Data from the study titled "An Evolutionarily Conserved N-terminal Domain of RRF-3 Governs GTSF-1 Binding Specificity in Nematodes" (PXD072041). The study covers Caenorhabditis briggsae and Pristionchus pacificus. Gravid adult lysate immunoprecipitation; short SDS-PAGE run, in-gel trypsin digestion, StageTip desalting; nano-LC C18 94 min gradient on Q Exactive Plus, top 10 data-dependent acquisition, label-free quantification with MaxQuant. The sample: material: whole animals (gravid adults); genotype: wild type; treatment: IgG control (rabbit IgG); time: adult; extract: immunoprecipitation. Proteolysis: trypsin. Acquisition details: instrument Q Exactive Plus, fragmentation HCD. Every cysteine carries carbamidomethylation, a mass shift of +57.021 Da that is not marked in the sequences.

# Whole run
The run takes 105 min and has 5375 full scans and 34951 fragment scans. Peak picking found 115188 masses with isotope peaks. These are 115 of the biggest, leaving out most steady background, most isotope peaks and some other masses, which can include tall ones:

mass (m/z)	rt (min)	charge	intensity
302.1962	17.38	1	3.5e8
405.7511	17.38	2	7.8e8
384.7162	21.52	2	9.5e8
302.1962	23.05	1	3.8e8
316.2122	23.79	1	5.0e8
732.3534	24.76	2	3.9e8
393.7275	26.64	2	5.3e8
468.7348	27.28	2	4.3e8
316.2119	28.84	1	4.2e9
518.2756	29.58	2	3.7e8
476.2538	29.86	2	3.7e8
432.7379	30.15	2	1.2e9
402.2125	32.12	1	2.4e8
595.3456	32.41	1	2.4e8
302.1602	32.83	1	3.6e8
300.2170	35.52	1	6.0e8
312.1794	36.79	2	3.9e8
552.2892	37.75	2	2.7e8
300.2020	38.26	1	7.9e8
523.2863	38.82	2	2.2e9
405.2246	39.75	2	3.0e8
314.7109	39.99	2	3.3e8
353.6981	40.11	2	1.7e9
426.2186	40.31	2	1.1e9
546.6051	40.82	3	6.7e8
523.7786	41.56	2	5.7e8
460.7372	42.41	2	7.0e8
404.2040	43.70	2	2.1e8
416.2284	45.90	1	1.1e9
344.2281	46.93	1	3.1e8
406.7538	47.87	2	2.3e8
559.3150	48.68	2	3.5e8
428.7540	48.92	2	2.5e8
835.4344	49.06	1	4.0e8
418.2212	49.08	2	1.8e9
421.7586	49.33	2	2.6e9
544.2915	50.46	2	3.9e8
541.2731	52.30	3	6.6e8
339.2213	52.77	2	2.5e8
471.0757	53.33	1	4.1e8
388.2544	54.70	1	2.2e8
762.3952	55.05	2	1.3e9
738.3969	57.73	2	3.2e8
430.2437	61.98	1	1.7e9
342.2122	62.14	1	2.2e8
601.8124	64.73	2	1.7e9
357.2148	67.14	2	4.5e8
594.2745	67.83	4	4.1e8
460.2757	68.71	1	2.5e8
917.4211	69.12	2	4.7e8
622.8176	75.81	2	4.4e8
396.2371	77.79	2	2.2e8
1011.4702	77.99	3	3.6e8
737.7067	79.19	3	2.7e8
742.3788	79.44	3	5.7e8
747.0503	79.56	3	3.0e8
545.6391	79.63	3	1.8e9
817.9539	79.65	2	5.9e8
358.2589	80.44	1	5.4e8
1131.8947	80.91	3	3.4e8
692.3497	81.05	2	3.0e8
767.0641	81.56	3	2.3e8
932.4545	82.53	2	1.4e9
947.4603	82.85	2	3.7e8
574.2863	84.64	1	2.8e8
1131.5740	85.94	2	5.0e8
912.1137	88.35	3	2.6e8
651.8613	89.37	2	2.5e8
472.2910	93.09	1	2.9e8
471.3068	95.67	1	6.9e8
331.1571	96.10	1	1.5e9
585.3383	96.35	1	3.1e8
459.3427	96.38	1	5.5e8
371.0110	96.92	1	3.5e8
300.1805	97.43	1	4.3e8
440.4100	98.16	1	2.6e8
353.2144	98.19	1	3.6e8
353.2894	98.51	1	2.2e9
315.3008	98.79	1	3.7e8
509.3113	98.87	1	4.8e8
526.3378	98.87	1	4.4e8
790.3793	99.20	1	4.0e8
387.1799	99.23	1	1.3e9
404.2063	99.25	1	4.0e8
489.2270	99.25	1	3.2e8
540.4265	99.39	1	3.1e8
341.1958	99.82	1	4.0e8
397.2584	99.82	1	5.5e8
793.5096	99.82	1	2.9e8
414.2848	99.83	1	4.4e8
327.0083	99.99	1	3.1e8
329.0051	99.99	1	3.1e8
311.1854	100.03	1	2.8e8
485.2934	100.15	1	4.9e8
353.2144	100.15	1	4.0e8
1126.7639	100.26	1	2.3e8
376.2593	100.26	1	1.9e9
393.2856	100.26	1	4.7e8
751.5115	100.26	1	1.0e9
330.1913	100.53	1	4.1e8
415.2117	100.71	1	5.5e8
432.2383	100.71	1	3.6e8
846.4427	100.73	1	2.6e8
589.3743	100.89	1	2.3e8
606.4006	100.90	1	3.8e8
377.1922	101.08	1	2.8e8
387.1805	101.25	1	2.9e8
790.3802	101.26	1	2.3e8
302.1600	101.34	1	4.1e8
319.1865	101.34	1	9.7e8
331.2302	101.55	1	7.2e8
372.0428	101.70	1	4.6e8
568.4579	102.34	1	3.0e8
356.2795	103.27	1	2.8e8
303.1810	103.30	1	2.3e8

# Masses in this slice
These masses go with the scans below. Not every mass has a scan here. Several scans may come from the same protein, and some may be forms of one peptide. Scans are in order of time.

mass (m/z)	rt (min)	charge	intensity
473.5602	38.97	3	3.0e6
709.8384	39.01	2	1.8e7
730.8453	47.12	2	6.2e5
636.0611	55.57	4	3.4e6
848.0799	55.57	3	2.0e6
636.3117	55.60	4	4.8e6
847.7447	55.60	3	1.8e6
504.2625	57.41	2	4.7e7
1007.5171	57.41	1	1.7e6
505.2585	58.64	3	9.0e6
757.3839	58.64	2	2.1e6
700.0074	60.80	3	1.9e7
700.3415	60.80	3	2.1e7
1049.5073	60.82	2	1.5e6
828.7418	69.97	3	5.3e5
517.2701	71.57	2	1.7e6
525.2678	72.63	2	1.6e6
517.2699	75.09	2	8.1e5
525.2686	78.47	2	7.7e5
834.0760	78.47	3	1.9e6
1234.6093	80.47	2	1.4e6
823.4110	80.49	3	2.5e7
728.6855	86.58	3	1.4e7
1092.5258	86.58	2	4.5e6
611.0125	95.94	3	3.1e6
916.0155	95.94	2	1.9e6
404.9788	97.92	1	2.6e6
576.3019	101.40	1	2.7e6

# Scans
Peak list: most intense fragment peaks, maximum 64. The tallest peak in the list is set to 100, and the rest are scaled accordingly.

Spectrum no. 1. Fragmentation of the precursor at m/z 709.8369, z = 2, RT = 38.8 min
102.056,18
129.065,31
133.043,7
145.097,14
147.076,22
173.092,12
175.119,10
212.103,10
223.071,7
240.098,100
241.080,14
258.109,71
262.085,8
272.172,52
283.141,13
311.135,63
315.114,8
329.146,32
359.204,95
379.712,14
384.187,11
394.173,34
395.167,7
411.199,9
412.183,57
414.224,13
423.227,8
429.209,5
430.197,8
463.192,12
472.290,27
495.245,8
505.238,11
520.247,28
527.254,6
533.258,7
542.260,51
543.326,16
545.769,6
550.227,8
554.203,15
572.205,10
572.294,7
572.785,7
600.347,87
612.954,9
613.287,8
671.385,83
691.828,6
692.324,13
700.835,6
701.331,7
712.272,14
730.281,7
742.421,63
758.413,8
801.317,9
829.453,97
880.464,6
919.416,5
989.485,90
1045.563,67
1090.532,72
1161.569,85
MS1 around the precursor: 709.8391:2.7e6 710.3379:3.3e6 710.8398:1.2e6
Ranking: {"EQATCSAAGAISPR": "secure, 99%"}
Fragment assignments:
* 240.098 = b2-H2O
* 829.453 = y9
* 359.204 = y3
* 989.485 = y10
* 600.347 = y6
* 1161.569 = y12
* 671.385 = y7
* 1090.532 = y11
* 258.109 = b2
* 742.421 = y8
* 311.135 = b3-H2O
* 412.183 = b4-H2O
* 272.172 = y2
* 329.146 = b3
* 129.065 = internal-AG
* 472.290 = y4
* 102.056 = a1
* 543.326 = y5
* 241.080 = b2-NH3
* 145.097 = internal-AT-CO
* 173.092 = internal-AT
* 175.119 = y1
* 801.317 = b8-H2O
* 495.245 = y10 2+
* 430.197 = b4
* 262.085 = internal-TC
* 701.331 = p-NH3 2+
* 133.043 = immonium C(cam)
* 730.281 = b7-H2O
* 700.835 = p-H2O 2+
* 545.769 = y11 2+

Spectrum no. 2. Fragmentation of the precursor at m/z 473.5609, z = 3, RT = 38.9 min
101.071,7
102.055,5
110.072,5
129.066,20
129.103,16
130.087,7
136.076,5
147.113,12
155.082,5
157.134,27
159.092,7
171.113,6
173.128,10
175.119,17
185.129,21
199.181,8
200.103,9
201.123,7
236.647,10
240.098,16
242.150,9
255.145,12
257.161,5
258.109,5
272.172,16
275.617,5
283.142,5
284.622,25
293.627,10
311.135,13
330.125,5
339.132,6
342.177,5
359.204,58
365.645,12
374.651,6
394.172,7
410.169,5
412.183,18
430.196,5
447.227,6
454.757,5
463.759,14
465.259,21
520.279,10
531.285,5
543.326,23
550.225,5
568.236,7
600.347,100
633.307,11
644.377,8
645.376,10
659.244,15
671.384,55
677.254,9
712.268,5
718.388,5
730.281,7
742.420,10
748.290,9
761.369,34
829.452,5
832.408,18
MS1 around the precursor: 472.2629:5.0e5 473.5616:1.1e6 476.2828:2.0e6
Same neutral mass as scan 1, at another charge and at about the same time. Shared peaks include that scan's y1, y2, y3, y5, y6, y7, y8 and y9.
Ranking: {"EQATCSAAGAISPR": "secure, 99%"}
Fragment assignments:
* 600.347 = y6
* 359.204 = y3
* 671.384 = y7
* 157.134 = internal-AI-CO
* 543.326 = y5
* 185.129 = internal-AI
* 129.066 = internal-AG
* 412.183 = b4-H2O
* 175.119 = y1
* 272.172 = y2
* 240.098 = b2-H2O
* 659.244 = b6-H2O
* 311.135 = b3-H2O
* 255.145 = y2-NH3
* 173.128 = internal-IS-CO
* 742.420 = y8
* 236.647 = y4 2+
* 242.150 = internal-GAI
* 200.103 = internal-QA
* 748.290 = b7
* 677.254 = b6
* 101.071 = immonium Q
* 201.123 = internal-IS
* 730.281 = b7-H2O
* 258.109 = b2
* 342.177 = y3-NH3
* 102.055 = a1
* 430.196 = b4
* 829.452 = y9

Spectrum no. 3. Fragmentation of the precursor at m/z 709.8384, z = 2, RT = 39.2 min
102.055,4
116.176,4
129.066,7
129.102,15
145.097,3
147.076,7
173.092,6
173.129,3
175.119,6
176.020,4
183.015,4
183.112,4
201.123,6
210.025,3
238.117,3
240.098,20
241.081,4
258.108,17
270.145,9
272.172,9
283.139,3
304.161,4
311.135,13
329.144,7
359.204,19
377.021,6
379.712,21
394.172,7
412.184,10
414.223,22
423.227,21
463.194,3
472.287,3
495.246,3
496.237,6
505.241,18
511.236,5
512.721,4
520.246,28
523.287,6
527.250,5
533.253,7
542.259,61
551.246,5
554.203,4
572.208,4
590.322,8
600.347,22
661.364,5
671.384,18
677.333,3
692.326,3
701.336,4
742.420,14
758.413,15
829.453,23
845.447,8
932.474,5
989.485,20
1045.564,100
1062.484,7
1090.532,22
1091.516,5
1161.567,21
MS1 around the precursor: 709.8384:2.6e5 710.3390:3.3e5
The same neutral mass as scan 2, in a different charge state and at about the same time. The peaks in common include scan 2's b2, y1, y2, y3, y6, y7, y8 and y9.
Ranking: {"EQATCSAAGAISPR": "secure, 99%"}
Fragment assignments:
* 829.453 = y9
* 1090.532 = y11
* 600.347 = y6
* 1161.567 = y12
* 240.098 = b2-H2O
* 989.485 = y10
* 359.204 = y3
* 671.384 = y7
* 258.108 = b2
* 742.420 = y8
* 311.135 = b3-H2O
* 412.184 = b4-H2O
* 272.172 = y2
* 329.144 = b3
* 175.119 = y1
* 102.055 = a1
* 241.081 = b2-NH3
* 572.208 = b5-H2O
* 472.287 = y4
* 495.246 = y10 2+

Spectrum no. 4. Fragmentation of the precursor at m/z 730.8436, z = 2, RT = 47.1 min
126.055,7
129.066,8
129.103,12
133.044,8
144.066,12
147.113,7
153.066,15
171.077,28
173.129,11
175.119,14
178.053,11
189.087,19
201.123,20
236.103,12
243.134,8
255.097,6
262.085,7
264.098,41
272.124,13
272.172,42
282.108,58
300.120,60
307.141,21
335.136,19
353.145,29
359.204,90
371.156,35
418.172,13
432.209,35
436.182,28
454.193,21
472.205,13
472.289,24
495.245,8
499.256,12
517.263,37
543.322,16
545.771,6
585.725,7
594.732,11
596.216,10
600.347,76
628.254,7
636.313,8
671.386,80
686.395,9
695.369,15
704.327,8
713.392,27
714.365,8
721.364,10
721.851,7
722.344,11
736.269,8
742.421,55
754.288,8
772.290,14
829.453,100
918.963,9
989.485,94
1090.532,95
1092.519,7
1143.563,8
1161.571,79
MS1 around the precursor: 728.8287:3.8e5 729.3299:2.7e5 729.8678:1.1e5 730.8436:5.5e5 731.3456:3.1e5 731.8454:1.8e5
Relative to scan 3, this peptide measures about 42.01 Da heavier. Recurring here: scan 3's y6, y7, y8, y9, y10, y10 2+, y11 and y12. Shifted by that mass: scan 3's b2 to 300.120, b3 to 371.156.
Ranking: {"[Acetyl]-EQATCSAAGAISPR": "favoured, 80%"}
Fragment assignments:
* 829.453 = y9
* 1090.532 = y11
* 989.485 = y10
* 359.204 = y3
* 671.386 = y7
* 1161.571 = y12
* 600.347 = y6
* 300.120 = b2
* 282.108 = b2-H2O
* 742.421 = y8
* 272.172 = y2
* 371.156 = b3
* 353.145 = b3-H2O
* 472.289 = y4
* 454.193 = b4-H2O
* 201.123 = internal-IS
* 543.322 = y5
* 175.119 = y1
* 772.290 = b7-H2O
* 272.124 = a2
* 472.205 = b4
* 144.066 = a1
* 173.129 = internal-IS-CO
* 129.066 = internal-AG
* 636.313 = y13-H2O 2+
* 133.044 = immonium C(cam)
* 495.245 = y10 2+
* 1143.563 = y12-H2O
* 262.085 = internal-TC
* 545.771 = y11 2+

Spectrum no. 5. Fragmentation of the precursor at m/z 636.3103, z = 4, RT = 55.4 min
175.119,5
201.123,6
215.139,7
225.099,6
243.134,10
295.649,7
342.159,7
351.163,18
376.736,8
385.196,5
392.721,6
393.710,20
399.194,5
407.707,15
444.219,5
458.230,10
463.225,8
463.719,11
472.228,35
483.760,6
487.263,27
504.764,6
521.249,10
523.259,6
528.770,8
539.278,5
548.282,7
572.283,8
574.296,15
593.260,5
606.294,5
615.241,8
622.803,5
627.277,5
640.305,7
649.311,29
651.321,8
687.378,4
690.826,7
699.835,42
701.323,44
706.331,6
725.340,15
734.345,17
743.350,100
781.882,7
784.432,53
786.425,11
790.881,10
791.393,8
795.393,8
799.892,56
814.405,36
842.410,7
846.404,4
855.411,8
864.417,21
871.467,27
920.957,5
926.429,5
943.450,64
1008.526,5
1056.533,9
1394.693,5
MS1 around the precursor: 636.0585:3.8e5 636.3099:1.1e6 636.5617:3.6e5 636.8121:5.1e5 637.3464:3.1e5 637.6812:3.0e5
Ranking: {"TGEREQLELSTSDSHSPLSPQSR via the M+1 peak": "secure, 99%"}
Fragment assignments:
* 743.350 = y14 2+
* 943.450 = b8
* 799.892 = y15 2+
* 784.432 = y7
* 701.323 = b6
* 699.835 = y13 2+
* 814.405 = b7
* 472.228 = b8 2+
* 649.311 = y12 2+
* 871.467 = y8
* 487.263 = y4
* 864.417 = y16 2+
* 351.163 = b6 2+
* 734.345 = y14-H2O 2+
* 574.296 = y5
* 407.707 = b7 2+
* 463.719 = b8-NH3 2+
* 790.881 = y15-H2O 2+
* 243.134 = internal-LE
* 1056.533 = b9
* 855.411 = y16-H2O 2+
* 463.225 = b8-H2O 2+
* 572.283 = b10 2+
* 528.770 = b9 2+
* 215.139 = internal-LE-CO
* 690.826 = y13-H2O 2+
* 342.159 = b6-H2O 2+
* 640.305 = y12-H2O 2+
* 548.282 = y10 2+
* 392.721 = y7 2+
* 504.764 = y9 2+
* 225.099 = internal-SH
* 201.123 = internal-LS
* 175.119 = y1
* 1008.526 = y9
* 399.194 = b7-NH3 2+
* 539.278 = y10-H2O 2+
* 920.957 = y17 2+
* 926.429 = b8-NH3
* 444.219 = b4
* 687.378 = y6

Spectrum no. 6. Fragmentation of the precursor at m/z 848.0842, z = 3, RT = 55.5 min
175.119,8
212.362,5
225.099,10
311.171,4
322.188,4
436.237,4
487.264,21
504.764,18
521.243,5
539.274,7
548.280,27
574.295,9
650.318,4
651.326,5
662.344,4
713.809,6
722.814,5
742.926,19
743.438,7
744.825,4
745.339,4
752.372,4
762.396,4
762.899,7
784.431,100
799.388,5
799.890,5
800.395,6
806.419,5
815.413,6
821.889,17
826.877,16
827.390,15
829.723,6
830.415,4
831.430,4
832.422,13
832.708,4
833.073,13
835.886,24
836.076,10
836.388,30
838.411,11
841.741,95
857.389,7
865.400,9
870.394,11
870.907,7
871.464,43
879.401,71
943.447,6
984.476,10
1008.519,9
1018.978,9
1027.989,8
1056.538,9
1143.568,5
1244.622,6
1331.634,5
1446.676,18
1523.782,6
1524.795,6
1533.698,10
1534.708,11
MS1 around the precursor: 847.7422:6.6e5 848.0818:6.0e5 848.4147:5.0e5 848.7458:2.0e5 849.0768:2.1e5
Ranking: {"TGEREQLELSTSDSHSPLSPQSR via the M+1 peak": "probable, 90%"}
Fragment assignments:
* 784.431 = y7
* 841.741 = p-H2O 3+
* 879.401 = b16 2+
* 871.464 = y8
* 836.388 = b15 2+ 13C
* 548.280 = y10 2+
* 835.886 = b15 2+
* 487.264 = y4
* 1446.676 = b13
* 504.764 = y9 2+
* 826.877 = b15-H2O 2+
* 1534.708 = b14 13C
* 870.394 = b16-H2O 2+
* 225.099 = internal-SH
* 984.476 = b18 2+
* 1533.698 = b14
* 1008.519 = y9
* 1018.978 = b19-H2O 2+
* 1056.538 = b9
* 574.295 = y5
* 175.119 = y1
* 1027.989 = b19 2+
* 539.274 = y10-H2O 2+
* 943.447 = b8
* 800.395 = y15 2+ 13C
* 1244.622 = b11
* 799.890 = y15 2+
* 1143.568 = b10
* 1331.634 = b12
* 436.237 = y8 2+

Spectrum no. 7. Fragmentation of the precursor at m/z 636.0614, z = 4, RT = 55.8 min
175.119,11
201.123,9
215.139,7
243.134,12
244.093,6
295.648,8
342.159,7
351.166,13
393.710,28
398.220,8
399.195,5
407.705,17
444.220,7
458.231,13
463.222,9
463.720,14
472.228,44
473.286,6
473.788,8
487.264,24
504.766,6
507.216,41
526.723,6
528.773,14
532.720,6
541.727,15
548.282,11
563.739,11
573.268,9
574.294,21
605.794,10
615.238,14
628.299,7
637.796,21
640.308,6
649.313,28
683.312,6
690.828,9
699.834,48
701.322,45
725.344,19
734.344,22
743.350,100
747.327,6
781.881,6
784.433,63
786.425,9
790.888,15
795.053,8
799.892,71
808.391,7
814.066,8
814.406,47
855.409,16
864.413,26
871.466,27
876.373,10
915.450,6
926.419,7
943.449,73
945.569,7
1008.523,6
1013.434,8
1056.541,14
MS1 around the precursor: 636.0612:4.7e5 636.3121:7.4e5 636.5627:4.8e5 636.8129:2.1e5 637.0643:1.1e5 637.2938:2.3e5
Ranking: {"TGEREQLELSTSDSHSPLSPQSR": "secure, 99%"}
Fragment assignments:
* 743.350 = y14 2+
* 943.449 = b8
* 799.892 = y15 2+
* 784.433 = y7
* 699.834 = y13 2+
* 814.406 = b7
* 701.322 = b6
* 472.228 = b8 2+
* 649.313 = y12 2+
* 871.466 = y8
* 864.413 = y16 2+
* 487.264 = y4
* 734.344 = y14-H2O 2+
* 574.294 = y5
* 407.705 = b7 2+
* 855.409 = y16-H2O 2+
* 790.888 = y15-H2O 2+
* 463.720 = b8-NH3 2+
* 528.773 = b9 2+
* 1056.541 = b9
* 351.166 = b6 2+
* 243.134 = internal-LE
* 548.282 = y10 2+
* 175.119 = y1
* 605.794 = y11 2+
* 573.268 = b5
* 201.123 = internal-LS
* 690.828 = y13-H2O 2+
* 463.222 = b8-H2O 2+
* 814.066 = y22 3+
* 795.053 = y21 3+
* 215.139 = internal-LE-CO
* 342.159 = b6-H2O 2+
* 926.419 = b8-NH3
* 444.220 = b4
* 915.450 = a8
* 640.308 = y12-H2O 2+
* 683.312 = b6-H2O
* 1008.523 = y9
* 504.766 = y9 2+
* 399.195 = b7-NH3 2+

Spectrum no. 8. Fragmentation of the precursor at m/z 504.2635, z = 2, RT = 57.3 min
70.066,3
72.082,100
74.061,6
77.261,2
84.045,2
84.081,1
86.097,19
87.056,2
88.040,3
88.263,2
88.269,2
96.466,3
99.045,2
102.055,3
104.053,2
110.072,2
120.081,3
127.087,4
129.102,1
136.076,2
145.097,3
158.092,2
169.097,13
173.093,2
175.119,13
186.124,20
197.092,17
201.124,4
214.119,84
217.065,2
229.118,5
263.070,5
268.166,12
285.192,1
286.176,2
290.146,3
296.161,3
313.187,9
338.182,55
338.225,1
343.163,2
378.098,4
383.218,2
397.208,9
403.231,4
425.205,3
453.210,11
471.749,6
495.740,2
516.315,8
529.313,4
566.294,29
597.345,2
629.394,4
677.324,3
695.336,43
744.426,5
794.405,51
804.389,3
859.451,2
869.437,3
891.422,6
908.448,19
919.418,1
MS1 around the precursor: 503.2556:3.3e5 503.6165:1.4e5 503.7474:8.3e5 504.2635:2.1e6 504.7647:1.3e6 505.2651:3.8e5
Ranking: {"VNVELDYR": "secure, 99%"}
Fragment assignments:
* 72.082 = immonium V
* 214.119 = b2
* 338.182 = y2
* 794.405 = y6
* 695.336 = y5
* 566.294 = y4
* 186.124 = a2
* 908.448 = y7
* 86.097 = immonium L/I
* 197.092 = b2-NH3
* 175.119 = y1
* 453.210 = y3
* 313.187 = b3
* 891.422 = y7-NH3
* 229.118 = internal-VE
* 201.124 = internal-VE-CO
* 677.324 = y5-H2O
* 425.205 = b4-NH3
* 88.040 = immonium D
* 102.055 = immonium E
* 296.161 = b3-NH3
* 343.163 = internal-NVE
* 158.092 = y1-NH3
* 136.076 = immonium Y
* 84.045 = immonium E-H2O
* 87.056 = immonium N
* 285.192 = a3
Looks chimeric with: M[Oxidation]DDILIDR, 2+, precursor 503.75. Ions: b2 263.070, y2 290.146, b3 378.098, y3 403.231, y4 516.315, y5 629.394, y6 744.426, y7 859.451

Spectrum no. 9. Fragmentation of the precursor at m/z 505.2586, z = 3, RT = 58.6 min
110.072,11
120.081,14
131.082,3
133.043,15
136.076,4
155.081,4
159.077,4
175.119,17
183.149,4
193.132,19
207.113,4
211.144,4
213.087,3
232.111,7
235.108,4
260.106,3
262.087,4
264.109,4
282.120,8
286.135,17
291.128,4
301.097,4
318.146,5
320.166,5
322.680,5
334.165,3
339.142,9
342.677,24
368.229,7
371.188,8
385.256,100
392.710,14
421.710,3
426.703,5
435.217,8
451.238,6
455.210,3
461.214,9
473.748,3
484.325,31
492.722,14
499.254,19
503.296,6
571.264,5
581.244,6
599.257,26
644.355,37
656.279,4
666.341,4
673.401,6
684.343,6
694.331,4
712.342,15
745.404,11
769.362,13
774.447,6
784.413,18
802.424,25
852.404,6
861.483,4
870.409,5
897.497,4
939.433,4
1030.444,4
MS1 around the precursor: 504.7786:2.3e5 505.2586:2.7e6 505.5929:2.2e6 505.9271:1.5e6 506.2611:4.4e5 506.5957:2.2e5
Ranking: {"SGHGPYLGTCVPIR": "secure, 99%"}
Fragment assignments:
* 385.256 = y3
* 644.355 = y5
* 484.325 = y4
* 599.257 = b6
* 802.424 = y7
* 499.254 = p-H2O 3+
* 193.132 = y3 2+
* 784.413 = y7-H2O
* 175.119 = y1
* 712.342 = b7
* 133.043 = immonium C(cam)
* 392.710 = y7-H2O 2+
* 769.362 = b8
* 110.072 = immonium H
* 745.404 = y6
* 339.142 = b4
* 282.120 = b3
* 368.229 = y3-NH3
* 232.111 = internal-CV-CO
* 581.244 = b6-H2O
* 684.343 = a7
* 852.404 = b9-H2O
* 571.264 = a6
* 426.703 = b9-H2O 2+
* 318.146 = internal-GPY
* 322.680 = y5 2+
* 870.409 = b9
* 694.331 = b7-H2O
* 159.077 = internal-GT
* 183.149 = internal-PI-CO
* 136.076 = immonium Y
* 897.497 = y8-H2O
* 262.087 = internal-TC
* 211.144 = internal-PI
* 155.081 = internal-GP
* 291.128 = b6-H2O 2+
* 1030.444 = b10
* 264.109 = b3-H2O
* 260.106 = internal-CV
* 131.082 = internal-GT-CO

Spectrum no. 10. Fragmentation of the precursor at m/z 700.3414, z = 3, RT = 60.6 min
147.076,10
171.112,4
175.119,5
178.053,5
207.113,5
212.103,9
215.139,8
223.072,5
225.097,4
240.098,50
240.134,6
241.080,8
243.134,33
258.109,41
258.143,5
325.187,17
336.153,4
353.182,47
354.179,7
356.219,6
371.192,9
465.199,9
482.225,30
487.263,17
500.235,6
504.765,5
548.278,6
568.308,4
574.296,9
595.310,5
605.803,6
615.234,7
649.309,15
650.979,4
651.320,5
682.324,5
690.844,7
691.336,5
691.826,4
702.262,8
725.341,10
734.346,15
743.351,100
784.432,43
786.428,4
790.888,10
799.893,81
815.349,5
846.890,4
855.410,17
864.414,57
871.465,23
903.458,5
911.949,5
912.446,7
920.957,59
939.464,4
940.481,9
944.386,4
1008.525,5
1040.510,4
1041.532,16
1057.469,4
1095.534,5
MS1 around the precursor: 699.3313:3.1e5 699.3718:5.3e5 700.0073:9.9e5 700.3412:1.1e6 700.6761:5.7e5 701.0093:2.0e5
Ranking: {"EQLELSTSDSHSPLSPQSR via the M+1 peak": "secure, 99%"}
Fragment assignments:
* 743.351 = y14 2+
* 799.893 = y15 2+
* 920.957 = y17 2+
* 864.414 = y16 2+
* 240.098 = b2-H2O
* 353.182 = b3-H2O
* 784.432 = y7
* 258.109 = b2
* 243.134 = internal-LE
* 482.225 = b4-H2O
* 871.465 = y8
* 855.410 = y16-H2O 2+
* 487.263 = y4
* 649.309 = y12 2+
* 734.346 = y14-H2O 2+
* 790.888 = y15-H2O 2+
* 574.296 = y5
* 371.192 = b3
* 215.139 = internal-LE-CO
* 241.080 = b2-NH3
* 912.446 = y17-NH3 2+
* 356.219 = internal-LEL
* 548.278 = y10 2+
* 500.235 = b4
* 175.119 = y1
* 595.310 = b5-H2O
* 1008.525 = y9
* 911.949 = y17-H2O 2+
* 504.765 = y9 2+
* 225.097 = internal-SH

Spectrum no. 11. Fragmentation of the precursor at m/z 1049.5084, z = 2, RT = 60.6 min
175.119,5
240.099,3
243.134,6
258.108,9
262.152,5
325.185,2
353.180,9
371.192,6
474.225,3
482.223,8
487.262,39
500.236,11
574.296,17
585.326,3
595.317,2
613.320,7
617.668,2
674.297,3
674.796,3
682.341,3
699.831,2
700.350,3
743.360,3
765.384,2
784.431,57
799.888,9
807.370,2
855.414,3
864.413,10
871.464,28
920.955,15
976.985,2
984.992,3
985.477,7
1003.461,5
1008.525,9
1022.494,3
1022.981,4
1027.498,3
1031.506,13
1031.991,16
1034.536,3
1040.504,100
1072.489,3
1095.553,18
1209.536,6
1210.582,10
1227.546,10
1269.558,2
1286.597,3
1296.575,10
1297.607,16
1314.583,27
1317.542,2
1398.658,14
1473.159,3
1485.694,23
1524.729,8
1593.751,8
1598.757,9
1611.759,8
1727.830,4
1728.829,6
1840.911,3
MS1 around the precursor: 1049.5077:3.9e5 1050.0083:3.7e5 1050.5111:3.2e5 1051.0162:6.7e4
Against scan 7, this peptide measures about 443.21 Da lighter. The peaks in common include scan 7's y5, y7, y8, y9, y13 2+, y14 2+, y15 2+ and y16 2+. Moved by the same mass: that scan's b6 to 258.108 (b2 here), b7 to 371.192 (b3 here), b8 to 500.236 (b4 here), b9 to 613.320 (b5 here).
Ranking: {"EQLELSTSDSHSPLSPQSR": "secure, 99%"}
Fragment assignments:
* 1040.504 = p-H2O 2+
* 784.431 = y7
* 487.262 = y4
* 871.464 = y8
* 1314.583 = b12
* 1485.694 = y14
* 1095.553 = y10
* 574.296 = y5
* 1297.607 = y12
* 920.955 = y17 2+
* 1398.658 = y13
* 500.236 = b4
* 864.413 = y16 2+
* 1210.582 = y11
* 1296.575 = b12-H2O
* 1227.546 = b11
* 799.888 = y15 2+
* 258.108 = b2
* 1008.525 = y9
* 353.180 = b3-H2O
* 1598.757 = y15
* 482.223 = b4-H2O
* 1593.751 = b15-H2O
* 1611.759 = b15
* 1524.729 = b14
* 613.320 = b5
* 371.192 = b3
* 1209.536 = b11-H2O
* 243.134 = internal-LE
* 1728.829 = y16 13C
* 175.119 = y1
* 1003.461 = b9
* 262.152 = y2
* 1727.830 = y16
* 240.099 = b2-H2O
* 743.360 = y14 2+
* 682.341 = b6-H2O
* 700.350 = b6
* 855.414 = y16-H2O 2+
* 1840.911 = y17
* 984.992 = y18 2+
* 585.326 = a5
* 1072.489 = b10-H2O
* 595.317 = b5-H2O
* 699.831 = y13 2+

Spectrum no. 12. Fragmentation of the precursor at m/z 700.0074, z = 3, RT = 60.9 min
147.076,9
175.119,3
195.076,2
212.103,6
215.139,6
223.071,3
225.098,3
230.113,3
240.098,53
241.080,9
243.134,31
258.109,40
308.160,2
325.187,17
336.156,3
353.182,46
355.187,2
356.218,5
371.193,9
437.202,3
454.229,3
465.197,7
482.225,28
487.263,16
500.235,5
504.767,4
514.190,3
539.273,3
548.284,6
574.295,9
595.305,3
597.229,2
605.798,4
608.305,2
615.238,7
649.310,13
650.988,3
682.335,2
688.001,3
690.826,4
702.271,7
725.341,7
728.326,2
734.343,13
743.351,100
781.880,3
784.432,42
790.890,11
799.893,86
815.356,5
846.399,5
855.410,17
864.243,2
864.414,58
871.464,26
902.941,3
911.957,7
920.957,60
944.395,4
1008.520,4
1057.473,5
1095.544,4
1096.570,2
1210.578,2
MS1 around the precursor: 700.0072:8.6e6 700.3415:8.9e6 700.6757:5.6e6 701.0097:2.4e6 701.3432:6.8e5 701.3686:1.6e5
The same neutral mass as scan 11, in a different charge state and at about the same time. The peaks in common include that scan's y7, y8, y9, y11, y14 2+, y15 2+, y16 2+ and y17 2+.
Ranking: {"EQLELSTSDSHSPLSPQSR": "secure, 99%"}
Fragment assignments:
* 743.351 = y14 2+
* 799.893 = y15 2+
* 920.957 = y17 2+
* 864.414 = y16 2+
* 240.098 = b2-H2O
* 353.182 = b3-H2O
* 784.432 = y7
* 258.109 = b2
* 243.134 = internal-LE
* 482.225 = b4-H2O
* 871.464 = y8
* 855.410 = y16-H2O 2+
* 487.263 = y4
* 734.343 = y14-H2O 2+
* 649.310 = y12 2+
* 790.890 = y15-H2O 2+
* 371.193 = b3
* 574.295 = y5
* 241.080 = b2-NH3
* 911.957 = y17-H2O 2+
* 215.139 = internal-LE-CO
* 548.284 = y10 2+
* 846.399 = b16-NH3 2+
* 356.218 = internal-LEL
* 500.235 = b4
* 605.798 = y11 2+
* 504.767 = y9 2+
* 690.826 = y13-H2O 2+
* 1008.520 = y9
* 175.119 = y1
* 595.305 = b5-H2O
* 230.113 = a2
* 539.273 = y10-H2O 2+
* 225.098 = internal-SH
* 1210.578 = y11
* 682.335 = b6-H2O

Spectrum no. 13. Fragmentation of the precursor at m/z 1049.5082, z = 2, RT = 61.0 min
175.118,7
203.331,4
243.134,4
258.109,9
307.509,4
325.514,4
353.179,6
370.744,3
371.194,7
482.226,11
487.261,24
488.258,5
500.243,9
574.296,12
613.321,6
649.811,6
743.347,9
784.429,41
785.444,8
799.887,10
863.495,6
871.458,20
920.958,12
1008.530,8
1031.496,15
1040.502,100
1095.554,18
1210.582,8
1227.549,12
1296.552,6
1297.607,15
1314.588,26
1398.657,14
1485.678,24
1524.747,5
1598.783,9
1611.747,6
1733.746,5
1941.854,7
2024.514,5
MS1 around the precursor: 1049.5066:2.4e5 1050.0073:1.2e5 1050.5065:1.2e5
The same precursor as scan 11 and at about the same time. Recurring here: scan 11's y11, y12, y13, y14, y14 2+, y15, y15 2+ and y17 2+.
Ranking: {"EQLELSTSDSHSPLSPQSR": "secure, 99%"}
Fragment assignments:
* 1040.502 = p-H2O 2+
* 784.429 = y7
* 1314.588 = b12
* 487.261 = y4
* 1485.678 = y14
* 871.458 = y8
* 1095.554 = y10
* 1297.607 = y12
* 1398.657 = y13
* 1227.549 = b11
* 920.958 = y17 2+
* 574.296 = y5
* 482.226 = b4-H2O
* 799.887 = y15 2+
* 258.109 = b2
* 743.347 = y14 2+
* 500.243 = b4
* 1598.783 = y15
* 1008.530 = y9
* 1210.582 = y11
* 175.118 = y1
* 371.194 = b3
* 1611.747 = b15
* 613.321 = b5
* 353.179 = b3-H2O
* 1296.552 = b12-H2O
* 1524.747 = b14
* 243.134 = internal-LE

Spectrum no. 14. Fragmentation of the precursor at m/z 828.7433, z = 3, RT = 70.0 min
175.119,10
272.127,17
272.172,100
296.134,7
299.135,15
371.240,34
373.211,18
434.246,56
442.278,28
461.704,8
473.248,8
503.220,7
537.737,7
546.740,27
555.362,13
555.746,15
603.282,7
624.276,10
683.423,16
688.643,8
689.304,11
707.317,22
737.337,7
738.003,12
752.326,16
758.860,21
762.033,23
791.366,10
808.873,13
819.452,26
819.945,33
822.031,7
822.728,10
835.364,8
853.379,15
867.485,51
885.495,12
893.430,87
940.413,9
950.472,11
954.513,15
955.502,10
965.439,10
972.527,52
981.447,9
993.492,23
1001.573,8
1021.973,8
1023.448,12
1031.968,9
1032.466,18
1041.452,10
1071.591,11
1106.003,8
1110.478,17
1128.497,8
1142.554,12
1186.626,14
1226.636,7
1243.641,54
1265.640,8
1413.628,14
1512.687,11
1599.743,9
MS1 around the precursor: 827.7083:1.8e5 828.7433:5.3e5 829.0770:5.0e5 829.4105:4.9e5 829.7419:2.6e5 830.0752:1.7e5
Ranking: {"ASHAEQQTSTSLGDVSW[Oxidation]QIAVPR": "probable, 90%"}
Fragment assignments:
* 272.172 = y2
* 1243.641 = y11
* 972.527 = y8
* 371.240 = y3
* 442.278 = y4
* 707.317 = b14 2+
* 1110.478 = b11-H2O
* 752.326 = b7
* 683.423 = y6
* 853.379 = b8
* 954.513 = y8-H2O
* 555.746 = b11-H2O 2+
* 1186.626 = y10
* 1413.628 = b14
* 555.362 = y5
* 1023.448 = b10-H2O
* 885.495 = y7
* 1071.591 = y9
* 1512.687 = b15
* 1041.452 = b10
* 965.439 = b18 2+
* 791.366 = b16-H2O 2+
* 175.119 = y1
* 624.276 = b6
* 955.502 = y8-NH3
* 822.728 = p-H2O 3+
* 1599.743 = b16
* 940.413 = b9
* 1128.497 = b11
* 461.704 = b9-H2O 2+
* 835.364 = b8-H2O
* 1021.973 = b19 2+
* 1226.636 = y11-NH3
* 296.134 = b3

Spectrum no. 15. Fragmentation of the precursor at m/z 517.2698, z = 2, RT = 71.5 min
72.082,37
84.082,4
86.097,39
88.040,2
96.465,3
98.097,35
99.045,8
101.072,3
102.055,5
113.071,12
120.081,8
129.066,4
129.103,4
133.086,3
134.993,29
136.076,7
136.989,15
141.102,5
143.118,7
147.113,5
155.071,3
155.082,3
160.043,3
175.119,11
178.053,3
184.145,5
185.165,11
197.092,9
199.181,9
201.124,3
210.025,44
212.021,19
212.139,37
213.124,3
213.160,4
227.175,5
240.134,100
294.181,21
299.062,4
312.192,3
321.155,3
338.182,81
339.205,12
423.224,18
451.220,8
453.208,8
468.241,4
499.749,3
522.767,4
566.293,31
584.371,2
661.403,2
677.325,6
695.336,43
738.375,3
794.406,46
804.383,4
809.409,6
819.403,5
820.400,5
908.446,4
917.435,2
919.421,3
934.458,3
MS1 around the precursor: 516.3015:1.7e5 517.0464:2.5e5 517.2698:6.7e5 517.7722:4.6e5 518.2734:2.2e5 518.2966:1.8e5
Against scan 8, the neutral mass is about 26.01 Da heavier. Recurring here: that scan's y1, y2, y3, y4, y5, y6 and y7. Moved by the same mass: that scan's b2 to 240.134, b3 to 339.205.
Ranking: {"[Delta:H(2)C(2)]-VNVELDYR": "probable, 85%"}
Fragment assignments:
* 240.134 = b2
* 338.182 = y2
* 794.406 = y6
* 695.336 = y5
* 86.097 = immonium L/I
* 72.082 = immonium V
* 212.139 = a2
* 98.097 = a1
* 566.293 = y4
* 339.205 = b3
* 175.119 = y1
* 453.208 = y3
* 451.220 = b4-NH3
* 136.076 = immonium Y
* 677.325 = y5-H2O
* 102.055 = immonium E
* 468.241 = b4
* 908.446 = y7
* 321.155 = y2-NH3
* 88.040 = immonium D

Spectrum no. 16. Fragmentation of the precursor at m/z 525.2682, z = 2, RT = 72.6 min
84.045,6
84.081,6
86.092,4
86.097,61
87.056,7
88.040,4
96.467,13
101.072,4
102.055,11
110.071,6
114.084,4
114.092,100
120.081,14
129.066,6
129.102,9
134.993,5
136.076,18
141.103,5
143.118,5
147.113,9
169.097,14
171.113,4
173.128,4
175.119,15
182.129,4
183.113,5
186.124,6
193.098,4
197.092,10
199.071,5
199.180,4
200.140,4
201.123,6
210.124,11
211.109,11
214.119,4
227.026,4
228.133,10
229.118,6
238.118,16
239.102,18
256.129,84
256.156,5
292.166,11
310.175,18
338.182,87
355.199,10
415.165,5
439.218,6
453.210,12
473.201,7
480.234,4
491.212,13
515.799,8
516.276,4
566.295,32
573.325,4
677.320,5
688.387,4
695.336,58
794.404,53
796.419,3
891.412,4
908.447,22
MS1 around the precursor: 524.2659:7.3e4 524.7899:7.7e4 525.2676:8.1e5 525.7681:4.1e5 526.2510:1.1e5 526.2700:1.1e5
Relative to scan 8, this peptide measures about 42.01 Da heavier. Shared peaks include that scan's y1, y2, y3, y4, y5, y6 and y7. Shifted by that mass: scan 8's b2 to 256.129, b3 to 355.199.
Ranking: {"[Acetyl]-VNVELDYR": "favoured, 70%"}
Fragment assignments:
* 114.092 = a1
* 338.182 = y2
* 256.129 = b2
* 86.097 = immonium L/I
* 695.336 = y5
* 794.404 = y6
* 566.295 = y4
* 908.447 = y7
* 136.076 = immonium Y
* 239.102 = b2-NH3
* 238.118 = b2-H2O
* 175.119 = y1
* 453.210 = y3
* 211.109 = internal-VE-H2O
* 102.055 = immonium E
* 228.133 = a2
* 355.199 = b3
* 87.056 = immonium N
* 201.123 = internal-VE-CO
* 229.118 = internal-VE
* 186.124 = internal-NV-CO
* 84.045 = immonium E-H2O
* 677.320 = y5-H2O
* 891.412 = y7-NH3
* 88.040 = immonium D
* 214.119 = internal-NV

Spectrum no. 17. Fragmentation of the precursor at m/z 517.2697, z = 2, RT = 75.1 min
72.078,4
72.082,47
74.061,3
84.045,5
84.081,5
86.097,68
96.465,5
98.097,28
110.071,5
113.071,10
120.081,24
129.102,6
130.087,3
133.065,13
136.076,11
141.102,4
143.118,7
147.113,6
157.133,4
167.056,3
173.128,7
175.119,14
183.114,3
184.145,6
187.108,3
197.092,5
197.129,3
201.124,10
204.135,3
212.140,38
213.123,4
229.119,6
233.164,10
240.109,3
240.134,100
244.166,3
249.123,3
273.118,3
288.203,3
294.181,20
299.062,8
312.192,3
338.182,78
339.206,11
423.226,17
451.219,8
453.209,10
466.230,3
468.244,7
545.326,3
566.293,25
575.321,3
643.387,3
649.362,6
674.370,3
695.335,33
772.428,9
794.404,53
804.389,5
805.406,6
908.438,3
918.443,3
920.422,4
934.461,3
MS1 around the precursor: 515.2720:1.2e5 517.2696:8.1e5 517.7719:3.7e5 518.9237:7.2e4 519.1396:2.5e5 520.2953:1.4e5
The same precursor as scan 15, but 4 min later. The peaks in common include scan 15's b4, y1, y2, y3, y4, y5, y6 and y7.
Ranking: {"[Delta:H(2)C(2)]-VNVELDYR": "probable, 85%"}
Fragment assignments:
* 240.134 = b2
* 338.182 = y2
* 86.097 = immonium L/I
* 794.404 = y6
* 72.082 = immonium V
* 212.140 = a2
* 695.335 = y5
* 98.097 = a1
* 566.293 = y4
* 175.119 = y1
* 136.076 = immonium Y
* 339.206 = b3
* 453.209 = y3
* 201.124 = internal-VE-CO
* 451.219 = b4-NH3
* 468.244 = b4
* 229.119 = internal-VE
* 84.045 = immonium E-H2O
* 908.438 = y7

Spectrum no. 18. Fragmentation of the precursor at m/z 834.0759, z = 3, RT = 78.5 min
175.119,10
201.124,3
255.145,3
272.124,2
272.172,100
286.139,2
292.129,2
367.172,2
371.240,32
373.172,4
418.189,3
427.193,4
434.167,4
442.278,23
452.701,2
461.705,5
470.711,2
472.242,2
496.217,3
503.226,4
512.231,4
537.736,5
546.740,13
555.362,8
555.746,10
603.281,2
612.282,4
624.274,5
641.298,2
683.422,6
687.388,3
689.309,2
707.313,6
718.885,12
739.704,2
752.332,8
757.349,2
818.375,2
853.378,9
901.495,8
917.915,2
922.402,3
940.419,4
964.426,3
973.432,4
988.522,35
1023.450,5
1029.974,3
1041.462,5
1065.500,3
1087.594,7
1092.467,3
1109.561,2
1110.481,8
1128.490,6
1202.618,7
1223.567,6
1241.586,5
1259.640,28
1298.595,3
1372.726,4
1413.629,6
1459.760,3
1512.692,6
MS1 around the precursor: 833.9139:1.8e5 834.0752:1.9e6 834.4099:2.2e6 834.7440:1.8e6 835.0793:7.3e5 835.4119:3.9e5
Relative to scan 14, this peptide measures about 16.00 Da heavier. The peaks in common include that scan's b14 2+, b15, y1, y2, y3, y4, y5 and y6. Moved by the same mass, divided by the ion's charge: scan 14's b18 2+ to 973.432, b19 2+ to 1029.974, y7 to 901.495, y8 to 988.522, y9 to 1087.594.
Ranking: {"ASHAEQQTSTSLGDVSW[Dioxidation]QIAVPR": "probable, 90%"}
Fragment assignments:
* 272.172 = y2
* 988.522 = y8
* 371.240 = y3
* 1259.640 = y11
* 442.278 = y4
* 555.746 = b11-H2O 2+
* 175.119 = y1
* 853.378 = b8
* 555.362 = y5
* 901.495 = y7
* 752.332 = b7
* 1110.481 = b11-H2O
* 1087.594 = y9
* 1202.618 = y10
* 683.422 = y6
* 1128.490 = b11
* 1512.692 = b15
* 707.313 = b14 2+
* 1413.629 = b14
* 1223.567 = b12-H2O
* 1241.586 = b12
* 461.705 = b9-H2O 2+
* 624.274 = b6
* 1023.450 = b10-H2O
* 1041.462 = b10
* 434.167 = internal-SW[Dioxidation]Q
* 973.432 = b18 2+
* 1372.726 = y12
* 940.419 = b9
* 512.231 = b10-H2O 2+
* 612.282 = b12-H2O 2+
* 427.193 = b8 2+
* 373.172 = internal-SLGD
* 496.217 = b5
* 1029.974 = b19 2+
* 922.402 = b9-H2O
* 255.145 = y2-NH3
* 1065.500 = b20 2+
* 1298.595 = b13
* 201.124 = internal-SL
* 418.189 = b8-H2O 2+
* 964.426 = b18-H2O 2+
* 1459.760 = y13
* 272.124 = internal-GDV
* 286.139 = internal-LGD
* 641.298 = b13-NH3 2+
* 470.711 = b9 2+
* 367.172 = b4

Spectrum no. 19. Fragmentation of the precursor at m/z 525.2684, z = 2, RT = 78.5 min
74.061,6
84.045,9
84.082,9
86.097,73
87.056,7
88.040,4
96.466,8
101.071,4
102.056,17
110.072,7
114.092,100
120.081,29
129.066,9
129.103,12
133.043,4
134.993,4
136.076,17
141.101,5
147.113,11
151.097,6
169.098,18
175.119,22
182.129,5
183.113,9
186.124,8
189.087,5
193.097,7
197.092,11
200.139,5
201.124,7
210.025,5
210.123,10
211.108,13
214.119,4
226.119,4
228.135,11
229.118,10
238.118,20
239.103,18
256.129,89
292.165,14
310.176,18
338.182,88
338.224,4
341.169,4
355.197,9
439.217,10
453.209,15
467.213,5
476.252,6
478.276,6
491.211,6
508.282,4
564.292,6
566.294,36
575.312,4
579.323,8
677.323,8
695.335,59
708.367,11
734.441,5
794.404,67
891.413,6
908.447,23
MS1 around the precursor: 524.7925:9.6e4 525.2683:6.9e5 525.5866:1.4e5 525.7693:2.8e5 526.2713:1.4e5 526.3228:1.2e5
Compared with scan 8, the neutral mass is about 42.01 Da heavier. Shared peaks include that scan's y1, y2, y3, y4, y5, y6 and y7. Moved by the same mass: scan 8's b2 to 256.129, b3 to 355.197.
Ranking: {"[Acetyl]-VNVELDYR": "favoured, 70%"}
Fragment assignments:
* 114.092 = a1
* 256.129 = b2
* 338.182 = y2
* 86.097 = immonium L/I
* 794.404 = y6
* 695.335 = y5
* 566.294 = y4
* 908.447 = y7
* 175.119 = y1
* 238.118 = b2-H2O
* 239.103 = b2-NH3
* 136.076 = immonium Y
* 102.056 = immonium E
* 453.209 = y3
* 211.108 = internal-VE-H2O
* 228.135 = a2
* 229.118 = internal-VE
* 84.045 = immonium E-H2O
* 355.197 = b3
* 186.124 = internal-NV-CO
* 677.323 = y5-H2O
* 201.124 = internal-VE-CO
* 87.056 = immonium N
* 891.413 = y7-NH3
* 467.213 = b4-NH3
* 214.119 = internal-NV
* 88.040 = immonium D

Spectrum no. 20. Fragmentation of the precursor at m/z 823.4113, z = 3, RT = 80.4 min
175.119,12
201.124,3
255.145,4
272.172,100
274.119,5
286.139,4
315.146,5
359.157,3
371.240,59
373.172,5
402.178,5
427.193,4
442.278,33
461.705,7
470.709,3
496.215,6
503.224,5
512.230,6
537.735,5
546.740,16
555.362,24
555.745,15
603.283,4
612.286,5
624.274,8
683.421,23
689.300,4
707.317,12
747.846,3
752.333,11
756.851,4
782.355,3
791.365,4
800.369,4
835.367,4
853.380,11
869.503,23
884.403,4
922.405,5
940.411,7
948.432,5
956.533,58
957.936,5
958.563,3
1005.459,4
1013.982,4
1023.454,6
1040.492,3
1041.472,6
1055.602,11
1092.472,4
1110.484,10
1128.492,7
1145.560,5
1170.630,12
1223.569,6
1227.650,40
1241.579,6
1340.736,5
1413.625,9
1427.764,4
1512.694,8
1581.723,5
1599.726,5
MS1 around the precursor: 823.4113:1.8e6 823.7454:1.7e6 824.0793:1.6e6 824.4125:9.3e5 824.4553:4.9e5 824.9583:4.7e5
Compared with scan 14, this peptide measures about 16.00 Da lighter. Recurring here: that scan's b15, b16, y1, y2, y3, y4, y5 and y6. Shifted by that mass, divided by the ion's charge: scan 14's b19 2+ to 1013.982, y7 to 869.503, y8 to 956.533, y9 to 1055.602, y10 to 1170.630.
Ranking: {"ASHAEQQTSTSLGDVSWQIAVPR": "secure, 99%"}
Fragment assignments:
* 272.172 = y2
* 371.240 = y3
* 956.533 = y8
* 1227.650 = y11
* 442.278 = y4
* 555.362 = y5
* 869.503 = y7
* 683.421 = y6
* 555.745 = b11-H2O 2+
* 707.317 = b14 2+
* 175.119 = y1
* 1170.630 = y10
* 1055.602 = y9
* 853.380 = b8
* 752.333 = b7
* 1110.484 = b11-H2O
* 1413.625 = b14
* 1512.694 = b15
* 624.274 = b6
* 940.411 = b9
* 1128.492 = b11
* 461.705 = b9-H2O 2+
* 496.215 = b5
* 512.230 = b10-H2O 2+
* 1023.454 = b10-H2O
* 1223.569 = b12-H2O
* 1241.579 = b12
* 274.119 = internal-SW
* 315.146 = internal-WQ
* 373.172 = internal-SLGD
* 402.178 = internal-SWQ
* 948.432 = b18-H2O 2+
* 922.405 = b9-H2O
* 1599.726 = b16
* 1340.736 = y12
* 612.286 = b12-H2O 2+
* 1581.723 = b16-H2O
* 800.369 = b16 2+
* 255.145 = y2-NH3
* 884.403 = b17-H2O 2+
* 791.365 = b16-H2O 2+
* 756.851 = b15 2+
* 1005.459 = b19-NH3 2+
* 286.139 = internal-LGD
* 1427.764 = y13
* 835.367 = b8-H2O
* 1013.982 = b19 2+
* 427.193 = b8 2+
* 1040.492 = b20-H2O 2+
* 201.124 = internal-SL
* 359.157 = internal-GDVS
* 470.709 = b9 2+
* 747.846 = b15-H2O 2+

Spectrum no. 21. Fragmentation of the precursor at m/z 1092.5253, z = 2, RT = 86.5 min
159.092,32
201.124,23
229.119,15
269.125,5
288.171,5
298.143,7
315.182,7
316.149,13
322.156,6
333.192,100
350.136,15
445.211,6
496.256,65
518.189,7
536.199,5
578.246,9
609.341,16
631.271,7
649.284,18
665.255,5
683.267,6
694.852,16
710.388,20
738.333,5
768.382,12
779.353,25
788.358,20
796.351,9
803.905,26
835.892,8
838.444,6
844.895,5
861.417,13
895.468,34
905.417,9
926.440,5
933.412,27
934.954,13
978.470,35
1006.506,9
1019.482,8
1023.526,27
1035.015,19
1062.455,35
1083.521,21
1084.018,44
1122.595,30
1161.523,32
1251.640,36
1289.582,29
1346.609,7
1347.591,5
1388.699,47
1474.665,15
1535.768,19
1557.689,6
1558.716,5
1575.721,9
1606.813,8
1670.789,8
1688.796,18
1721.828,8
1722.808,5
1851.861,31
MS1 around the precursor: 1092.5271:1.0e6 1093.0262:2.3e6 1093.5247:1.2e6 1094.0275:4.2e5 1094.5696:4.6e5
Ranking: {"DISFDAFHEVQGQTLYWK": "secure, 99%"}
Fragment assignments:
* 333.192 = y2
* 496.256 = y3
* 1388.699 = y11
* 1084.018 = p-NH3 2+
* 1251.640 = y10
* 1062.455 = b9
* 978.470 = y16 2+
* 895.468 = y7
* 159.092 = immonium W
* 1161.523 = b10
* 1851.861 = b16
* 1122.595 = y9
* 1289.582 = b11
* 1023.526 = y8
* 933.412 = b8
* 803.905 = y13 2+
* 779.353 = b14-H2O 2+
* 201.124 = a2
* 1083.521 = p-H2O 2+
* 710.388 = y5
* 788.358 = b14 2+
* 1535.768 = y12
* 1035.015 = y17 2+
* 1688.796 = b15
* 649.284 = b6
* 694.852 = y11 2+
* 609.341 = y4
* 350.136 = internal-SFD
* 1474.665 = b13
* 229.119 = b2
* 934.954 = y15 2+
* 316.149 = b3
* 861.417 = y14 2+
* 768.382 = y12 2+
* 796.351 = b7
* 1575.721 = b14
* 1006.506 = y8-NH3
* 578.246 = b5
* 905.417 = a8
* 1670.789 = b15-H2O
* 1606.813 = y13
* 835.892 = b15-H2O 2+
* 1721.828 = y14
* 1019.482 = b17 2+
* 631.271 = b6-H2O
* 298.143 = b3-H2O
* 315.182 = y2-H2O
* 1346.609 = b12
* 445.211 = b4-H2O
* 1557.689 = b14-H2O
* 838.444 = y6
* 926.440 = b16 2+
* 844.895 = b15 2+

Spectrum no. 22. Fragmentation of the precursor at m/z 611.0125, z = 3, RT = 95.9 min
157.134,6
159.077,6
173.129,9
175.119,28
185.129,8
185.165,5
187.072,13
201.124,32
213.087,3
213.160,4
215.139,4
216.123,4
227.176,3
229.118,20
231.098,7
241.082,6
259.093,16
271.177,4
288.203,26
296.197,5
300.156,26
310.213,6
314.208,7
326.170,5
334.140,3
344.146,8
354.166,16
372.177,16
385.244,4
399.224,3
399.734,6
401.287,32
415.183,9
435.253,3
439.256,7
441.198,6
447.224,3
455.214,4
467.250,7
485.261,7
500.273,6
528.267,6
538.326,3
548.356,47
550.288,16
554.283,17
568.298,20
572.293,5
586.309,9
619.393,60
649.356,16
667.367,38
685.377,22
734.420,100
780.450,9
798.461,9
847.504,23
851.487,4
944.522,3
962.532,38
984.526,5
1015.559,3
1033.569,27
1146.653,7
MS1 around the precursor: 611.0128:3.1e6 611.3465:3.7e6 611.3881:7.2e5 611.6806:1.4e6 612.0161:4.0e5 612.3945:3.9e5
Ranking: {"EELLTVLADLDAFLIR": "secure, 99%"}
Fragment assignments:
* 734.420 = y6
* 619.393 = y5
* 548.356 = y4
* 962.532 = y8
* 667.367 = b6-H2O
* 401.287 = y3
* 201.124 = internal-TV
* 175.119 = y1
* 1033.569 = y9
* 288.203 = y2
* 300.156 = internal-LAD
* 847.504 = y7
* 685.377 = b6
* 568.298 = b5-H2O
* 229.118 = internal-DL
* 354.166 = b3-H2O
* 372.177 = b3
* 259.093 = b2
* 187.072 = internal-AD
* 173.129 = internal-TV-CO
* 780.450 = b7-H2O
* 586.309 = b5
* 415.183 = internal-ADLD
* 798.461 = b7
* 344.146 = internal-DLD
* 185.129 = internal-LA
* 314.208 = internal-LTV
* 231.098 = a2
* 467.250 = b4-H2O
* 1146.653 = y10
* 485.261 = b4
* 241.082 = b2-H2O
* 157.134 = internal-LA-CO
* 159.077 = internal-AD-CO
* 984.526 = b9
* 296.197 = internal-LTV-H2O
* 185.165 = internal-VL-CO
* 213.160 = internal-VL
* 271.177 = y2-NH3
* 385.244 = internal-TVLA
* 851.487 = y15 2+
* 215.139 = internal-LT
* 334.140 = internal-DAF
* 399.224 = internal-VLAD
* 1015.559 = y9-H2O
* 447.224 = internal-LDAF
* 227.176 = internal-LL
* 944.522 = y8-H2O

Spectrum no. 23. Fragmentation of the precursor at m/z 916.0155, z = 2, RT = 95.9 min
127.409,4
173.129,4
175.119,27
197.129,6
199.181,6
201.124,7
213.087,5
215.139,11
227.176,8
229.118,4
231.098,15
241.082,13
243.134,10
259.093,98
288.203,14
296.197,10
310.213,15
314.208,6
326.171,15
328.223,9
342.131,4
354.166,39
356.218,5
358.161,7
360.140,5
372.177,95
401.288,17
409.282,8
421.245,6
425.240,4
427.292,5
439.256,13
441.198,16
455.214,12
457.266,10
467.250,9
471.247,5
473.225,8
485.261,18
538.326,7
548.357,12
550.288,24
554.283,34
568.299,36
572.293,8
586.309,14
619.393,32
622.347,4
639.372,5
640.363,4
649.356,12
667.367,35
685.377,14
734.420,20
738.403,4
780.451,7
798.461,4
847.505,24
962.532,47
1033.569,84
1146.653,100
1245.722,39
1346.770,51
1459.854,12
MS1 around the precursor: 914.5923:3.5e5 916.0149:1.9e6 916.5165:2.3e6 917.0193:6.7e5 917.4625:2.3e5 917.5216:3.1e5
The same neutral mass as scan 22, at another charge and at about the same time. Shared peaks include that scan's y3, y4, y5, y6, y7, y8, y9 and y10.
Ranking: {"EELLTVLADLDAFLIR": "secure, 99%"}
Fragment assignments:
* 1146.653 = y10
* 259.093 = b2
* 372.177 = b3
* 1033.569 = y9
* 1346.770 = y12
* 962.532 = y8
* 1245.722 = y11
* 354.166 = b3-H2O
* 568.299 = b5-H2O
* 667.367 = b6-H2O
* 619.393 = y5
* 175.119 = y1
* 847.505 = y7
* 734.420 = y6
* 485.261 = b4
* 401.288 = y3
* 310.213 = internal-LLT-H2O
* 231.098 = a2
* 685.377 = b6
* 288.203 = y2
* 586.309 = b5
* 241.082 = b2-H2O
* 548.357 = y4
* 1459.854 = y13
* 215.139 = internal-LT
* 243.134 = internal-EL
* 457.266 = a4
* 296.197 = internal-LTV-H2O
* 467.250 = b4-H2O
* 328.223 = internal-LLT
* 227.176 = internal-LL
* 780.451 = b7-H2O
* 201.124 = internal-TV
* 199.181 = internal-LL-CO
* 314.208 = internal-LTV
* 197.129 = internal-LT-H2O
* 356.218 = internal-ELL
* 427.292 = internal-LLTV
* 173.129 = internal-TV-CO
* 798.461 = b7
* 229.118 = internal-DL

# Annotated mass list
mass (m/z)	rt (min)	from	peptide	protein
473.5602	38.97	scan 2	EQATCSAAGAISPR	Basement membrane-specific heparan sulfate proteoglycan core protein (A0A8R1YA67)
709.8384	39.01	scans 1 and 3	EQATCSAAGAISPR	Basement membrane-specific heparan sulfate proteoglycan core protein (A0A8R1YA67)
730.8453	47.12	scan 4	[Acetyl]-EQATCSAAGAISPR (uncertain)	Basement membrane-specific heparan sulfate proteoglycan core protein (A0A8R1YA67), if the peptide is right
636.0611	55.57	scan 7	TGEREQLELSTSDSHSPLSPQSR	Basement membrane-specific heparan sulfate proteoglycan core protein (A0A8R1YA67)
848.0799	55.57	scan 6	TGEREQLELSTSDSHSPLSPQSR via the M+1 peak	Basement membrane-specific heparan sulfate proteoglycan core protein (A0A8R1YA67)
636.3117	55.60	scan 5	TGEREQLELSTSDSHSPLSPQSR via the M+1 peak	Basement membrane-specific heparan sulfate proteoglycan core protein (A0A8R1YA67)
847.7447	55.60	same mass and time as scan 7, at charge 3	TGEREQLELSTSDSHSPLSPQSR	Basement membrane-specific heparan sulfate proteoglycan core protein (A0A8R1YA67)
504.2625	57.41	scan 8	VNVELDYR	Basement membrane-specific heparan sulfate proteoglycan core protein (A0A8R1YA67)
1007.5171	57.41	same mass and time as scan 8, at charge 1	VNVELDYR	Basement membrane-specific heparan sulfate proteoglycan core protein (A0A8R1YA67)
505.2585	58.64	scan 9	SGHGPYLGTCVPIR	Basement membrane-specific heparan sulfate proteoglycan core protein (A0A8R1YA67)
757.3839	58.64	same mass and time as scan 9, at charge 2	SGHGPYLGTCVPIR	Basement membrane-specific heparan sulfate proteoglycan core protein (A0A8R1YA67)
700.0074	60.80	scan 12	EQLELSTSDSHSPLSPQSR	Basement membrane-specific heparan sulfate proteoglycan core protein (A0A8R1YA67)
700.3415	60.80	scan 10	EQLELSTSDSHSPLSPQSR via the M+1 peak	Basement membrane-specific heparan sulfate proteoglycan core protein (A0A8R1YA67)
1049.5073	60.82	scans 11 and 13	EQLELSTSDSHSPLSPQSR	Basement membrane-specific heparan sulfate proteoglycan core protein (A0A8R1YA67)
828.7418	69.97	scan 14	ASHAEQQTSTSLGDVSW[Oxidation]QIAVPR	Basement membrane-specific heparan sulfate proteoglycan core protein (A0A8R1YA67)
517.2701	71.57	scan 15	[Delta:H(2)C(2)]-VNVELDYR	Basement membrane-specific heparan sulfate proteoglycan core protein (A0A8R1YA67)
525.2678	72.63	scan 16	[Acetyl]-VNVELDYR (uncertain)	Basement membrane-specific heparan sulfate proteoglycan core protein (A0A8R1YA67), if the peptide is right
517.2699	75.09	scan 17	[Delta:H(2)C(2)]-VNVELDYR	Basement membrane-specific heparan sulfate proteoglycan core protein (A0A8R1YA67)
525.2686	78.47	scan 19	[Acetyl]-VNVELDYR (uncertain)	Basement membrane-specific heparan sulfate proteoglycan core protein (A0A8R1YA67), if the peptide is right
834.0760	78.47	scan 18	ASHAEQQTSTSLGDVSW[Dioxidation]QIAVPR	Basement membrane-specific heparan sulfate proteoglycan core protein (A0A8R1YA67)
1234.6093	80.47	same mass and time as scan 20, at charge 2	ASHAEQQTSTSLGDVSWQIAVPR	Basement membrane-specific heparan sulfate proteoglycan core protein (A0A8R1YA67)
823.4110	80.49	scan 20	ASHAEQQTSTSLGDVSWQIAVPR	Basement membrane-specific heparan sulfate proteoglycan core protein (A0A8R1YA67)
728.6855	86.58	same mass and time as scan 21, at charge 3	DISFDAFHEVQGQTLYWK	Basement membrane-specific heparan sulfate proteoglycan core protein (A0A8R1YA67)
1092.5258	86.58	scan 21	DISFDAFHEVQGQTLYWK	Basement membrane-specific heparan sulfate proteoglycan core protein (A0A8R1YA67)
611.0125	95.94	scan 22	EELLTVLADLDAFLIR	Basement membrane-specific heparan sulfate proteoglycan core protein (A0A8R1YA67)
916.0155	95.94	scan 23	EELLTVLADLDAFLIR	Basement membrane-specific heparan sulfate proteoglycan core protein (A0A8R1YA67)
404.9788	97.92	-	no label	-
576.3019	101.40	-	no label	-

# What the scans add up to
- Scans 1, 2, 3, 5, 6, 7, 8, 9, 10, 11, 12, 13, 14, 15, 17, 18, 20, 21, 22 and 23: 8 peptides of Basement membrane-specific heparan sulfate proteoglycan core protein (WBGene00099475, A0A8R1YA67, Pristionchus pacificus). These scans cover residues 1502-1540, 1574-1601, 1656-1686 and 1693-1710 of its 4748 residues. Scans 4, 16 and 19 may belong here too.